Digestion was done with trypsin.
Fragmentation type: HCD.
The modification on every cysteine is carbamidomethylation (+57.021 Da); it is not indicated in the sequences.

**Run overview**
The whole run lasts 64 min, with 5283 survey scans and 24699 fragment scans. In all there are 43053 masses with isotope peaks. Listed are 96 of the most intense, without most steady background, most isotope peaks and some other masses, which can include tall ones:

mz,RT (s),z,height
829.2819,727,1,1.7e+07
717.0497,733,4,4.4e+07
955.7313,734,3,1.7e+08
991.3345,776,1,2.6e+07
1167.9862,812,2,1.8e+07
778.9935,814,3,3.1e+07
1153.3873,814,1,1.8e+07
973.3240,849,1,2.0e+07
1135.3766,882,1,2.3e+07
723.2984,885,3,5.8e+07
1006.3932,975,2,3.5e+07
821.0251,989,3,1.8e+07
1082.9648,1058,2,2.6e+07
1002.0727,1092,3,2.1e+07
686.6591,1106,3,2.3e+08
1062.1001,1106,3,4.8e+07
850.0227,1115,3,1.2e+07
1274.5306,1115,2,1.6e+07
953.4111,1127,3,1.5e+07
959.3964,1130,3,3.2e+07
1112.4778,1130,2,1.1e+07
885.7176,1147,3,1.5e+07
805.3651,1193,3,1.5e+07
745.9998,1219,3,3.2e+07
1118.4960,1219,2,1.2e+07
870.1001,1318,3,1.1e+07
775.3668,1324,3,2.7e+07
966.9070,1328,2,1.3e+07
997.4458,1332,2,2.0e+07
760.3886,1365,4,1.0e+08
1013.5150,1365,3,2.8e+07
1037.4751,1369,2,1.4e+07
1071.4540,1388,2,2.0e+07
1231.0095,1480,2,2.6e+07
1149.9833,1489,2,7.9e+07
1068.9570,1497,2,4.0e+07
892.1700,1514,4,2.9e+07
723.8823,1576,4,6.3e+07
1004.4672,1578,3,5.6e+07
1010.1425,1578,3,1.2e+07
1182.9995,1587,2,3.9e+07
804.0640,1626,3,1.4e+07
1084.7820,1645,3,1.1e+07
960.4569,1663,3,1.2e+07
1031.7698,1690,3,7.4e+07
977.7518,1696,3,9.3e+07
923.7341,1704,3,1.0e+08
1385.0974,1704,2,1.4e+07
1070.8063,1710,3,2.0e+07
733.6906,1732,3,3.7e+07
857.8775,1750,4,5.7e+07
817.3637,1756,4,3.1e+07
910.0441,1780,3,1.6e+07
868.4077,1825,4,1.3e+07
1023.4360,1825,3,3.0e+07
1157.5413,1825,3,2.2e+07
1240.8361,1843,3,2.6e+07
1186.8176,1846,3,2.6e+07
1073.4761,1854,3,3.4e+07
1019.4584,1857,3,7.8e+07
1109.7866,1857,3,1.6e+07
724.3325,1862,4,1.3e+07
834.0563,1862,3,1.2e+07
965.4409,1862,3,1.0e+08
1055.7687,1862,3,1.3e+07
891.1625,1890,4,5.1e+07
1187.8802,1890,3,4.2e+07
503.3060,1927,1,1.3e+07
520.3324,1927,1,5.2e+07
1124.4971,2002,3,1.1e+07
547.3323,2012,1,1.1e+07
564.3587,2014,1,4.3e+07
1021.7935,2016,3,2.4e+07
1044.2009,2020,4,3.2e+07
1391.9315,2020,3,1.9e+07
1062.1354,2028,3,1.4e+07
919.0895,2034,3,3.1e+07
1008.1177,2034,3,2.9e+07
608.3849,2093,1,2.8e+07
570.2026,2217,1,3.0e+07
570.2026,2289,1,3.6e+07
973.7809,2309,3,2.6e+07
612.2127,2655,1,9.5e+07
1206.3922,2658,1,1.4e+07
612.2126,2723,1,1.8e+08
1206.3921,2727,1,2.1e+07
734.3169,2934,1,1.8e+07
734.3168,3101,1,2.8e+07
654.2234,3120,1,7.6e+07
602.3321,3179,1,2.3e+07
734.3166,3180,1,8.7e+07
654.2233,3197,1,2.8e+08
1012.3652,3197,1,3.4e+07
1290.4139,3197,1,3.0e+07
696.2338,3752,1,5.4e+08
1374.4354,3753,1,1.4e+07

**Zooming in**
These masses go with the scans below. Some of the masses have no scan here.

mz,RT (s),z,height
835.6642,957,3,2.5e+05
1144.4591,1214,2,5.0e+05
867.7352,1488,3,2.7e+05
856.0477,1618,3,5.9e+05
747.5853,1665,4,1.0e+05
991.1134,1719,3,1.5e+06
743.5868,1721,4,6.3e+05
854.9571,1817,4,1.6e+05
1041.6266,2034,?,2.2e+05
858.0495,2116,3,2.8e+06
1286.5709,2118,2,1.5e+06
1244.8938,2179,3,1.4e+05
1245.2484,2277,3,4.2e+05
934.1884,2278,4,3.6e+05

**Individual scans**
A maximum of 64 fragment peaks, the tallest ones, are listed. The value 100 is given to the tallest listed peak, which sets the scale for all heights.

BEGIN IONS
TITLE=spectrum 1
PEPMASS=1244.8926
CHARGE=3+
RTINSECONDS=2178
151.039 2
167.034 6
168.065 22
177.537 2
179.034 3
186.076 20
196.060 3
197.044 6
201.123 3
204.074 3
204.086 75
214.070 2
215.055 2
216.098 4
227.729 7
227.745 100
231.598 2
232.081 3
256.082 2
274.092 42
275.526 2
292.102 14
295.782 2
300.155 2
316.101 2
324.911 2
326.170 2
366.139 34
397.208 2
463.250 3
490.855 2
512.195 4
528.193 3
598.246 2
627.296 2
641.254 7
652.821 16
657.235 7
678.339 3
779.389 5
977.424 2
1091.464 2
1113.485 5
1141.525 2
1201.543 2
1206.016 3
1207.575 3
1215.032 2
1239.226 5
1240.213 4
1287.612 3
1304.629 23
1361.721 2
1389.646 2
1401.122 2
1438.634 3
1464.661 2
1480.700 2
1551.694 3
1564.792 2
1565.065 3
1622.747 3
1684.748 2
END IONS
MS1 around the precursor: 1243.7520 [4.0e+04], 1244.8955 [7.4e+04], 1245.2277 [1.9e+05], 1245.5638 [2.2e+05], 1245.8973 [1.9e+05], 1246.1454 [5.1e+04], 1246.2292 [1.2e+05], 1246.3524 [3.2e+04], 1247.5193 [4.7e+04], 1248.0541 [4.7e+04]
Plausible peptides:
* NTEKPGQDQDPIDALSEDLDSCPPTTETSQNTTK (probable, 90%)
Labelled peaks:
- 463.250: y4
- 678.339: y6 +SQ
- 779.389: y7 +T
- 1207.575: y11
- 1304.629: y12 +P
- 652.821: y12(2+)
- 1464.661: y13 +C
- 1551.694: y14 +S
- 216.098: b2 +NT
- 1113.485: b10
- 1438.634: b13 +PID
- 1622.747: b15 +AL
- 977.424: b18(2+) +SED
- 1215.032: b22(2+)
- 1287.612: y12-NH3
- 1206.016: b22-H2O(2+)
- 1239.226: precursor-NH3(3+)

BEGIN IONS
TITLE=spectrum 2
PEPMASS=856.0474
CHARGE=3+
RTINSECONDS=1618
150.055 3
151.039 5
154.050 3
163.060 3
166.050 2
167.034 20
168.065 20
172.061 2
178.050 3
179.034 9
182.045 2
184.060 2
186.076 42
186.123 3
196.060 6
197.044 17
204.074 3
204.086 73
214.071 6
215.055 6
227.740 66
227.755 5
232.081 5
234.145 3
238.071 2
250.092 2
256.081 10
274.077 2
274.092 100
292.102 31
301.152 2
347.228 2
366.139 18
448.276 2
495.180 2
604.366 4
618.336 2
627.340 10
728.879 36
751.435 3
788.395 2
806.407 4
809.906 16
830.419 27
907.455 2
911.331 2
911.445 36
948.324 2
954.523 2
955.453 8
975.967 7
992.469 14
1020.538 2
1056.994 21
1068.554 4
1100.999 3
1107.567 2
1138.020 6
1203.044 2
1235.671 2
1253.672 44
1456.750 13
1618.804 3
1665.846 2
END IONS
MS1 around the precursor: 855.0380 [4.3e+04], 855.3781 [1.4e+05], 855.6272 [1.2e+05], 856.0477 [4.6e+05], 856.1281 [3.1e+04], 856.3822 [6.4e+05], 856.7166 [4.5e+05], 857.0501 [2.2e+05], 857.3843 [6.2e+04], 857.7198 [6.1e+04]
Plausible peptides:
* GKDTTFGVTLSK with O-linked sugar of composition HexNAc2Hex2NeuAc2 (+1312.455 Da) (unlocalised) (probable, 90%)
Labelled peaks:
- 234.145: y2 +SK
- 347.228: y3 +L
- 448.276: y4 +T
- 604.366: y6 +GV
- 751.435: y7 +F
- 1068.554: y10 +DTT
- 186.123: b2 +GK
- 301.152: b3 +D
- 806.407: b8
- 907.455: b9 +T
- 1020.538: b10 +L
- 1107.567: b11 +S
- 788.395: b8-H2O
- 168.065: oxonium HexNAc-2H2O
- 186.076: oxonium HexNAc-H2O
- 204.086: oxonium HexNAc
- 274.092: oxonium NeuAc-H2O
- 292.102: oxonium NeuAc
- 366.139: oxonium HexHexNAc
- 627.340: Y0(2+)
- 728.879: Y1(2+)
- 1253.672: Y0
- 1456.750: Y1

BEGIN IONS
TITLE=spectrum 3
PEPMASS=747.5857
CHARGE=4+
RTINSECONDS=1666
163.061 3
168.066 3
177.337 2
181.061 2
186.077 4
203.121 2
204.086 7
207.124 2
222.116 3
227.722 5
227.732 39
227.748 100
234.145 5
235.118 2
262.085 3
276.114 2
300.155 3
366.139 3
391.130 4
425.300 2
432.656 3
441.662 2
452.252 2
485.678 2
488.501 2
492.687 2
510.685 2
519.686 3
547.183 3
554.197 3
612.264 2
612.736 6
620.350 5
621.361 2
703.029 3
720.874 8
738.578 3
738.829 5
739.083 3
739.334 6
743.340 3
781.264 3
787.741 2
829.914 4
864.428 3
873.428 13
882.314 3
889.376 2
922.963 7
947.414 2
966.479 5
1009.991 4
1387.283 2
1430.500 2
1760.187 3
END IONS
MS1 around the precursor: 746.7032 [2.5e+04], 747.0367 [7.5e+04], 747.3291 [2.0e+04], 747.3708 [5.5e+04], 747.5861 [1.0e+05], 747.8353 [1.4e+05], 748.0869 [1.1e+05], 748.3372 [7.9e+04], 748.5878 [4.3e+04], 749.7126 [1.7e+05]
Plausible peptides:
* NM(+15.99)ESSSETSSSVSSMPHSSSIANLQTASK (probable, 90%)
Labelled peaks:
- 234.145: y2 +SK
- 720.874: y14(2+)
- 829.914: y16(2+) +SM
- 873.428: y17(2+) +S
- 922.963: y18(2+) +V
- 966.479: y19(2+) +S
- 1009.991: y20(2+) +S
- 262.085: b2 +NM(+15.99)
- 391.130: b3 +E
- 781.264: b7
- 882.314: b8 +T
- 864.428: y17-H2O(2+)
- 547.183: b5-H2O

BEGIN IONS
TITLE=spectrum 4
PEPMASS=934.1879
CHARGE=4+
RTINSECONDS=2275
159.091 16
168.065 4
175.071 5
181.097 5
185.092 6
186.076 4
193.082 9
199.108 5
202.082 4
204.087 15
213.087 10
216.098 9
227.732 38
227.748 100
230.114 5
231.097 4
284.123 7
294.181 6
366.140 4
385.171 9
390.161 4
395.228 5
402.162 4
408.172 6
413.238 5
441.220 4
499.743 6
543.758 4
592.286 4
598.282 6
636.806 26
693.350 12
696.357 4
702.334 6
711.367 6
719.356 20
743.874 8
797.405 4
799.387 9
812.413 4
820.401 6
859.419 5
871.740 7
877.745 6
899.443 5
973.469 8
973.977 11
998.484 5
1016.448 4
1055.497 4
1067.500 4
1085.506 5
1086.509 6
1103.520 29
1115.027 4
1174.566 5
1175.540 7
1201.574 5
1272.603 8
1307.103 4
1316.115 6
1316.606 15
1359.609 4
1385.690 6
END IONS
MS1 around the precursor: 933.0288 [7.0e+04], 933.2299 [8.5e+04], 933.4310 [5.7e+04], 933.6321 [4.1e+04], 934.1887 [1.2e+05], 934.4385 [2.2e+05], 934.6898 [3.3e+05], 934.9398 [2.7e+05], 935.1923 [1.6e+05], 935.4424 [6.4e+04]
Plausible peptides:
* SPSGPATLTSSSQALTETQTGQDWQAPDATPTLTNSS (probable, 90%)
Labelled peaks:
- 193.082: y2 +SS
- 408.172: y4 +TN
- 719.356: y7 +PTL
- 820.401: y8 +T
- 1103.520: y11 +PDA
- 1174.566: y12 +A
- 185.092: b2 +SP
- 598.282: b7
- 711.367: b8 +L
- 812.413: b9 +T
- 899.443: b10 +S
- 1201.574: b13 +SSQ
- 1272.603: b14 +A
- 1385.690: b15 +L
- 175.071: y2-H2O
- 390.161: y4-H2O
- 702.334: y7-NH3
- 1085.506: y11-H2O
- 693.350: b8-H2O
- 1055.497: b12-H2O
- 284.123: int(APD)
- 385.171: int(PDAT)
- 402.162: int(TGQD)
- 413.238: int(TPTL)
- 159.091: imm. W
- 1086.509: y11-H2O 13C

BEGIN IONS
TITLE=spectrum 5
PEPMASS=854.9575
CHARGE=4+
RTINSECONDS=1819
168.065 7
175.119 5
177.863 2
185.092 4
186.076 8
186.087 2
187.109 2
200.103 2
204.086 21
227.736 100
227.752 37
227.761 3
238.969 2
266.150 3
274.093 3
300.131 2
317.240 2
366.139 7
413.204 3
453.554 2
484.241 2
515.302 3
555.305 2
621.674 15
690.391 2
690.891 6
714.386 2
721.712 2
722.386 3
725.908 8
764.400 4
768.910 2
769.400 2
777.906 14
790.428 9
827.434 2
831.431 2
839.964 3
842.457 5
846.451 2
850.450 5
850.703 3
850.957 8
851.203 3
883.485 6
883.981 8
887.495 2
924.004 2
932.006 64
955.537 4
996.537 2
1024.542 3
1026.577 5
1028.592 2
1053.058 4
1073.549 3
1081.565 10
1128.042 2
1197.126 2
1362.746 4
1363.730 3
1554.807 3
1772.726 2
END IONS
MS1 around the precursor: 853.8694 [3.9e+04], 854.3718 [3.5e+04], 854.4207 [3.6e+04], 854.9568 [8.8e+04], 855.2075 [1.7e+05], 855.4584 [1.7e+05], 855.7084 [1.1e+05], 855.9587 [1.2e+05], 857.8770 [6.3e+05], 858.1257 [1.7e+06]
Plausible peptides:
* KMLAAQAQLATQGGGQPSVEAPAAPRPTATQLTR (probable, 90%)
Labelled peaks:
- 175.119: y1 +R
- 887.495: y8
- 690.391: y13(2+)
- 725.908: y14(2+) +A
- 839.964: y16(2+) +VE
- 883.485: y17(2+) +S
- 932.006: y18(2+) +P
- 621.674: y18(3+)
- 1024.542: y20(2+) +GQ
- 1053.058: y21(2+) +G
- 1081.565: y22(2+) +G
- 515.302: b5
- 842.457: b8 +QAQ
- 955.537: b9 +L
- 1026.577: b10 +A
- 1554.807: b16
- 777.906: b16(2+)
- 1362.746: y13-NH3
- 555.305: b11-H2O(2+)
- 769.400: b16-NH3(2+)
- 850.450: precursor-H2O(4+)
- 850.703: precursor-NH3(4+)
- 185.092: int(PS)
- 186.087: int(QG)
- 187.109: int(SV)
- 200.103: int(AQ)
- 300.131: int(QGGG)
- 413.204: int(PSVE)
- 484.241: int(PSVEA)
- 850.957: precursor-NH3(4+) 13C
- 851.203: precursor-NH3(4+) 13C2
- 883.981: y17(2+) 13C

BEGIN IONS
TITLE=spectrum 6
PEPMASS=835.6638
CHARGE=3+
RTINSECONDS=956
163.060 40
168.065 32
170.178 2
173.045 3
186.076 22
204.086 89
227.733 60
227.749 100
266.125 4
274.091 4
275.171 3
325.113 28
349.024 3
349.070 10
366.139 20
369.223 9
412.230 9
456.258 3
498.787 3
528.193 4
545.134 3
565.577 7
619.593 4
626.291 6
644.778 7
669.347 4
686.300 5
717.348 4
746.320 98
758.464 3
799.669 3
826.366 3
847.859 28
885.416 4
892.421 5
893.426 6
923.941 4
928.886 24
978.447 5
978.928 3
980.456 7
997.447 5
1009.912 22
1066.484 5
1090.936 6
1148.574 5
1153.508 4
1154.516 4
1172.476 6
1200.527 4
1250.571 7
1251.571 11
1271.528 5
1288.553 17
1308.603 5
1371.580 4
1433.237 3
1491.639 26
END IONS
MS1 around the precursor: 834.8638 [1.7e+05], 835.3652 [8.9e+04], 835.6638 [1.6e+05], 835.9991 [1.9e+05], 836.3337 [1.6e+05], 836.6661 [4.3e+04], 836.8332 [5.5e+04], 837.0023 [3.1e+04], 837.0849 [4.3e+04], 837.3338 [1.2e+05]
Plausible peptides:
* SSN(+1216.42)DSEAWHQK (probable, 90%)
Labelled peaks:
- 275.171: y2 +QK
- 412.230: y3 +H
- 669.347: y5 +AW
- 885.416: y7 +SE
- 168.065: oxonium HexNAc-2H2O
- 186.076: oxonium HexNAc-H2O
- 204.086: oxonium HexNAc
- 366.139: oxonium HexHexNAc
- 528.193: oxonium Hex2HexNAc
- 565.577: Y2(3+)
- 619.593: Y3(3+)
- 644.778: Y0(2+)
- 746.320: Y1(2+)
- 847.859: Y2(2+)
- 928.886: Y3(2+)
- 1009.912: Y4(2+)
- 1090.936: Y5(2+)
- 1288.553: Y0
- 1491.639: Y1
- 266.125: int(HQ)

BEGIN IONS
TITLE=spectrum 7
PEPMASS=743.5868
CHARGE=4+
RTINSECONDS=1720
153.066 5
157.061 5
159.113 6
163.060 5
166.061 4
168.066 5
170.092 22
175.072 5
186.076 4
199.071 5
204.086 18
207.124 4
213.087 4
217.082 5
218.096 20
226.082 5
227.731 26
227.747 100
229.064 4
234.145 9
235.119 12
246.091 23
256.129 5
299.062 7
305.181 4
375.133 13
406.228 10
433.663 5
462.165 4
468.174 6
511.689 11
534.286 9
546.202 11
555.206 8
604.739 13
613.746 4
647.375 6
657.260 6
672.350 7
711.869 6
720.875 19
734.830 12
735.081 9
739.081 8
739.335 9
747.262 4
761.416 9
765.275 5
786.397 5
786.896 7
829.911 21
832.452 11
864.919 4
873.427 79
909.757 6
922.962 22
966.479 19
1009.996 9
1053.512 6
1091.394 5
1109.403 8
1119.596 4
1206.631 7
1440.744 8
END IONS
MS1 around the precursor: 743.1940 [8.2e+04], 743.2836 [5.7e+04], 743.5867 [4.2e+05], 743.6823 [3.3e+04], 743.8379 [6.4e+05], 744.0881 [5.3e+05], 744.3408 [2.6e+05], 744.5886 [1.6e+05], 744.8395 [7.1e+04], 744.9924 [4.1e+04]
Compared with scan 3, this peptide measures about 16.00 Da lighter. Recurring here: that scan's y2, y14(2+), y16(2+), y17(2+), y18(2+), y19(2+) and y20(2+). Moved by the same mass: scan 3's b2 to 246.091, b3 to 375.133, b7 to 765.275.
Plausible peptides:
* NMESSSETSSSVSSMPHSSSIANLQTASK (secure, 99%)
Labelled peaks:
- 234.145: y2 +SK
- 305.181: y3 +A
- 406.228: y4 +T
- 534.286: y5 +Q
- 647.375: y6 +L
- 761.416: y7 +N
- 832.452: y8 +A
- 1119.596: y11 +SSI
- 1206.631: y12 +S
- 672.350: y13(2+) +H
- 1440.744: y14 +P
- 720.875: y14(2+)
- 786.397: y15(2+) +M
- 829.911: y16(2+) +S
- 873.427: y17(2+) +S
- 922.962: y18(2+) +V
- 966.479: y19(2+) +S
- 1009.996: y20(2+) +S
- 1053.512: y21(2+) +S
- 246.091: b2 +NM
- 375.133: b3 +E
- 462.165: b4 +S
- 765.275: b7 +SSE
- 711.869: y14-H2O(2+)
- 864.919: y17-NH3(2+)
- 229.064: b2-NH3
- 747.262: b7-H2O
- 1109.403: b11-H2O
- 218.096: a2
- 739.081: precursor-H2O(4+)
- 739.335: precursor-NH3(4+)
- 157.061: int(SS-H2O)
- 175.072: int(SS)
- 199.071: int(ES-H2O)
- 207.124: int(PH-CO)
- 217.082: int(ES)
- 235.119: int(PH)
- 786.896: y15(2+) 13C

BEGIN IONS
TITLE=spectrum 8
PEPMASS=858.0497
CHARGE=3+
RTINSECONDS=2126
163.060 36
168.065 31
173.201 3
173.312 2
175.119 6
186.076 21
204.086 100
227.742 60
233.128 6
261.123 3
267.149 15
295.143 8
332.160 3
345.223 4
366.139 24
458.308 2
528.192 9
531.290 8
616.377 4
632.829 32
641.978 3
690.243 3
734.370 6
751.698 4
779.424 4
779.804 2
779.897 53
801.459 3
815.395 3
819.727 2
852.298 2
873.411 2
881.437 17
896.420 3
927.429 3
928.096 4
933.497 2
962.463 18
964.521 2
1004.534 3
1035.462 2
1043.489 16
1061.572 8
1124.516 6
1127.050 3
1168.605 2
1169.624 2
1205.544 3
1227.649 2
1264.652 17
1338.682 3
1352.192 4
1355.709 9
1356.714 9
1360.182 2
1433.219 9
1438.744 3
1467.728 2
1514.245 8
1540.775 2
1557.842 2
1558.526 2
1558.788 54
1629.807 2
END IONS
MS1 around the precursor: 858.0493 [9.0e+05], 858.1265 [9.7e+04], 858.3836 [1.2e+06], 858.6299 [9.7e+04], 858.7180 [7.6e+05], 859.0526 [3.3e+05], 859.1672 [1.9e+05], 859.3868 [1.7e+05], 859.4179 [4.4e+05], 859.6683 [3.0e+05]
Plausible peptides:
* FFPYAN(+1216.42)GTLGIR (probable, 90%)
Labelled peaks:
- 175.119: y1 +R
- 345.223: y3 +GI
- 458.308: y4 +L
- 616.377: y6 +GT
- 801.459: y8 +AN
- 964.521: y9 +Y
- 1061.572: y10 +P
- 531.290: y10(2+)
- 295.143: b2 +FF
- 267.149: a2
- 168.065: oxonium HexNAc-2H2O
- 186.076: oxonium HexNAc-H2O
- 204.086: oxonium HexNAc
- 366.139: oxonium HexHexNAc
- 528.192: oxonium Hex2HexNAc
- 641.978: Y3(3+)
- 779.897: Y1(2+)
- 881.437: Y2(2+)
- 962.463: Y3(2+)
- 1043.489: Y4(2+)
- 1124.516: Y5(2+)
- 1355.709: Y0
- 1558.788: Y1
- 233.128: int(PY-CO)
- 261.123: int(PY)
- 332.160: int(PYA)
- 1356.714: Y0 13C

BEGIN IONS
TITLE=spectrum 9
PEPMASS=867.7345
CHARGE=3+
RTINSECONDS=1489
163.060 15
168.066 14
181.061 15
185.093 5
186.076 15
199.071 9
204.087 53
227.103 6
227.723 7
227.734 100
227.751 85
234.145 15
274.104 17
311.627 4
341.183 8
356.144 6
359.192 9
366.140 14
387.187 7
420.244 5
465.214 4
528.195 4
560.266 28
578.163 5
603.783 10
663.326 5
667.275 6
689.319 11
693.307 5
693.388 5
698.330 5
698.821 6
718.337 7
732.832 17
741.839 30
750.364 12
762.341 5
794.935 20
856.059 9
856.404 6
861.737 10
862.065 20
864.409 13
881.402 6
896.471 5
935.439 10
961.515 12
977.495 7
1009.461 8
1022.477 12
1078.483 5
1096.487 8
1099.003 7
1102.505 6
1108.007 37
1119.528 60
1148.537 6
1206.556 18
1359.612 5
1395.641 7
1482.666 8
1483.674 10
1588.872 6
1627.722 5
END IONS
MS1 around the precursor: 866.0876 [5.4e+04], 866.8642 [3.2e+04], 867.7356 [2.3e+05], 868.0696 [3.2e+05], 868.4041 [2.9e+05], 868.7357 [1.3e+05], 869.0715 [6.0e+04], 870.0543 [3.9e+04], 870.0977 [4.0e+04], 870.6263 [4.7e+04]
Plausible peptides:
* ESGLPEEHSSLTQSPSANSENSVSK (secure, 99%)
Labelled peaks:
- 234.145: y2 +SK
- 420.244: y4 +SV
- 663.326: y6 +EN
- 750.364: y7 +S
- 864.409: y8 +N
- 935.439: y9 +A
- 1022.477: y10 +S
- 1119.528: y11 +P
- 560.266: y11(2+)
- 1206.556: y12 +S
- 603.783: y12(2+)
- 718.337: y14(2+) +TQ
- 1108.007: y21(2+)
- 274.104: b3 +ESG
- 387.187: b4 +L
- 1395.641: b13
- 698.330: b13(2+)
- 1482.666: b14 +S
- 741.839: b14(2+)
- 1102.505: y11-NH3
- 1099.003: y21-H2O(2+)
- 199.071: b2-H2O
- 689.319: b13-H2O(2+)
- 732.832: b14-H2O(2+)
- 359.192: a4
- 861.737: precursor-H2O(3+)
- 862.065: precursor-NH3(3+)
- 185.093: int(SP)
- 227.103: int(PE)
- 356.144: int(PEE)
- 1483.674: b14 13C

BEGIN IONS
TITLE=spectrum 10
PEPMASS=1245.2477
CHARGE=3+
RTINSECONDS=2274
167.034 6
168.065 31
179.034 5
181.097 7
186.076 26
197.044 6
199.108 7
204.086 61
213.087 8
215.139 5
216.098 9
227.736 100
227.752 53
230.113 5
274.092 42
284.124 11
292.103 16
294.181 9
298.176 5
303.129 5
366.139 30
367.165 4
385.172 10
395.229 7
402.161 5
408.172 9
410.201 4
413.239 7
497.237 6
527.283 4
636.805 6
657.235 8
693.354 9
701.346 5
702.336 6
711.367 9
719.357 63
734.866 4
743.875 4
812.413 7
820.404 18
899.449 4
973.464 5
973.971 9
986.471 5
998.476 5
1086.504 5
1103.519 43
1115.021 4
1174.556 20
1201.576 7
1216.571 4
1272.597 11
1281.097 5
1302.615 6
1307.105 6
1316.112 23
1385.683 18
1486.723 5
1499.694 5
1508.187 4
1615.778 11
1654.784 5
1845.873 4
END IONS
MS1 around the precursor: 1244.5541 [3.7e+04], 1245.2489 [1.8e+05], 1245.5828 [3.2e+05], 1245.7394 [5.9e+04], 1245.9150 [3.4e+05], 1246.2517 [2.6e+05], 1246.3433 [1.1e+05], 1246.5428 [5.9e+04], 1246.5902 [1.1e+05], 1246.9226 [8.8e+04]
Same neutral mass as scan 4, in a different charge state and at about the same time. Recurring here: scan 4's b13, b14, b15, y4, y7, y8, y11 and y12.
Plausible peptides:
* SPSGPATLTSSSQALTETQTGQDWQAPDATPTLTNSS (probable, 90%)
Labelled peaks:
- 408.172: y4
- 719.357: y7 +PTL
- 820.404: y8 +T
- 1103.519: y11 +PDA
- 1174.556: y12 +A
- 1302.615: y13 +Q
- 497.237: b6
- 711.367: b8 +TL
- 812.413: b9 +T
- 899.449: b10 +S
- 986.471: b11 +S
- 1201.576: b13 +SQ
- 1272.597: b14 +A
- 1385.683: b15 +L
- 1486.723: b16 +T
- 1615.778: b17 +E
- 701.346: y7-H2O
- 702.336: y7-NH3
- 1086.504: y11-NH3
- 693.354: b8-H2O
- 284.124: int(APD)
- 303.129: int(SSQ)
- 385.172: int(PDAT)
- 402.161: int(TGQD)
- 410.201: int(PSGPA)
- 413.239: int(TPTL)
- 527.283: int(PTLTN)

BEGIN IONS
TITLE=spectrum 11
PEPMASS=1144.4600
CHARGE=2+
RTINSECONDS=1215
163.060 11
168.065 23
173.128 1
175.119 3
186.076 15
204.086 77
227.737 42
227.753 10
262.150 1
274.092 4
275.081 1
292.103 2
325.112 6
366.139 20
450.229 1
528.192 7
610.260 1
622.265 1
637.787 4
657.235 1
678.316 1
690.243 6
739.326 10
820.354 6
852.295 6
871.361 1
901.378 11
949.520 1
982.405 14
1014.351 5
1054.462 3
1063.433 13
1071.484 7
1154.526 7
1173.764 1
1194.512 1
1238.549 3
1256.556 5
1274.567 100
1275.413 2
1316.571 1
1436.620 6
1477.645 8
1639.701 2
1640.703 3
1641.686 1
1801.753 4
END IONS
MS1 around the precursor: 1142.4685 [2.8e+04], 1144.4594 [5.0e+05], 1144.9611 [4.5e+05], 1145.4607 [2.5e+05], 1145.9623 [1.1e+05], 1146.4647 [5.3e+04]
Plausible peptides:
* VTFNCSTSR plus an N-glycan near 1216 Da; its composition is open (probable, 90%)
Labelled peaks:
- 175.119: y1 +R
- 262.150: y2 +S
- 450.229: y4 +ST
- 610.260: y5 +C
- 622.265: b5
- 173.128: a2
- 168.065: oxonium HexNAc-2H2O
- 186.076: oxonium HexNAc-H2O
- 204.086: oxonium HexNAc
- 366.139: oxonium HexHexNAc
- 528.192: oxonium Hex2HexNAc
- 637.787: Y1(2+)
- 739.326: Y2(2+)
- 820.354: Y3(2+)
- 901.378: Y4(2+)
- 982.405: Y5(2+)
- 1071.484: Y0
- 1274.567: Y1
- 1477.645: Y2
- 1639.701: Y3
- 1801.753: Y4
- 275.081: int(NC)
- 1640.703: Y3 13C

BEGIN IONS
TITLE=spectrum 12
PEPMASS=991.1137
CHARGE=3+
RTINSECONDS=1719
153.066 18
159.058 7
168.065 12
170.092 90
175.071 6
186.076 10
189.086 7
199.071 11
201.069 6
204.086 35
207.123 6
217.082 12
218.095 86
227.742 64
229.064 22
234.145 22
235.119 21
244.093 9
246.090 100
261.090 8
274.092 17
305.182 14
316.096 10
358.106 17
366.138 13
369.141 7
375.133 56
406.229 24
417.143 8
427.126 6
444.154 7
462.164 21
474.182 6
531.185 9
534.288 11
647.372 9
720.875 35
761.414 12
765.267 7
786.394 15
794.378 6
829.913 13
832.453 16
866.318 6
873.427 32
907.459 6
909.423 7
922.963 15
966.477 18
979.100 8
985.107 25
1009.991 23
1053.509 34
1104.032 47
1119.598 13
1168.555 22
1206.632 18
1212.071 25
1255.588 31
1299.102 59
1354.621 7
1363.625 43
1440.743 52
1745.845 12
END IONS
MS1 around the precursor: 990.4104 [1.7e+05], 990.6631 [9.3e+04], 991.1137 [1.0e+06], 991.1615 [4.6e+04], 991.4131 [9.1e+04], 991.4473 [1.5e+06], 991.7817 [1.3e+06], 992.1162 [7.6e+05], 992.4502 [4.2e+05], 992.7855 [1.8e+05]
Same neutral mass as scan 7, in a different charge state and at about the same time. Shared peaks include scan 7's y14(2+), y15(2+), y16(2+), y17(2+), y18(2+), y19(2+), y20(2+) and y21(2+).
Plausible peptides:
* NMESSSETSSSVSSMPHSSSIANLQTASK (secure, 99%)
Labelled peaks:
- 234.145: y2 +SK
- 305.182: y3 +A
- 406.229: y4 +T
- 534.288: y5 +Q
- 647.372: y6 +L
- 761.414: y7 +N
- 832.453: y8 +A
- 1119.598: y11 +SSI
- 1206.632: y12 +S
- 1440.743: y14 +PH
- 720.875: y14(2+)
- 786.394: y15(2+) +M
- 829.913: y16(2+) +S
- 1745.845: y17 +S
- 873.427: y17(2+)
- 922.963: y18(2+) +V
- 966.477: y19(2+) +S
- 1009.991: y20(2+) +S
- 1053.509: y21(2+) +S
- 1104.032: y22(2+) +T
- 1168.555: y23(2+) +E
- 1212.071: y24(2+) +S
- 1255.588: y25(2+) +S
- 1299.102: y26(2+) +S
- 1363.625: y27(2+) +E
- 909.423: y27(3+)
- 246.090: b2 +NM
- 375.133: b3 +E
- 462.164: b4 +S
- 765.267: b7 +SSE
- 866.318: b8 +T
- 1354.621: y27-H2O(2+)
- 229.064: b2-NH3
- 358.106: b3-NH3
- 444.154: b4-H2O
- 531.185: b5-H2O
- 218.095: a2
- 985.107: precursor-H2O(3+)
- 175.071: int(SS)
- 189.086: int(TS)
- 199.071: int(ES-H2O)
- 207.123: int(PH-CO)
- 217.082: int(ES)
- 235.119: int(PH)
- 261.090: int(ME)

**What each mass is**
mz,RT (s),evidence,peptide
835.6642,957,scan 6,SSN(+1216.42)DSEAWHQK
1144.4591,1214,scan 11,VTFNCSTSR carrying about 1216 Da of N-glycan of unsettled composition
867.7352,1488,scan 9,ESGLPEEHSSLTQSPSANSENSVSK
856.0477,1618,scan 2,"GKDTTFGVTLSK, carrying O-linked sugar of composition HexNAc2Hex2NeuAc2 (+1312.455 Da) at an undetermined site"
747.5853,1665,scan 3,NM(+15.99)ESSSETSSSVSSMPHSSSIANLQTASK
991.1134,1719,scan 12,NMESSSETSSSVSSMPHSSSIANLQTASK
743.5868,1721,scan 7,NMESSSETSSSVSSMPHSSSIANLQTASK
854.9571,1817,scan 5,KMLAAQAQLATQGGGQPSVEAPAAPRPTATQLTR
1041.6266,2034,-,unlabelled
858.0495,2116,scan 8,FFPYAN(+1216.42)GTLGIR
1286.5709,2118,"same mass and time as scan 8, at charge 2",FFPYAN(+1216.42)GTLGIR
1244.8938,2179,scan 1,NTEKPGQDQDPIDALSEDLDSCPPTTETSQNTTK
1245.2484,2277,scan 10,SPSGPATLTSSSQALTETQTGQDWQAPDATPTLTNSS
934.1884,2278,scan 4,SPSGPATLTSSSQALTETQTGQDWQAPDATPTLTNSS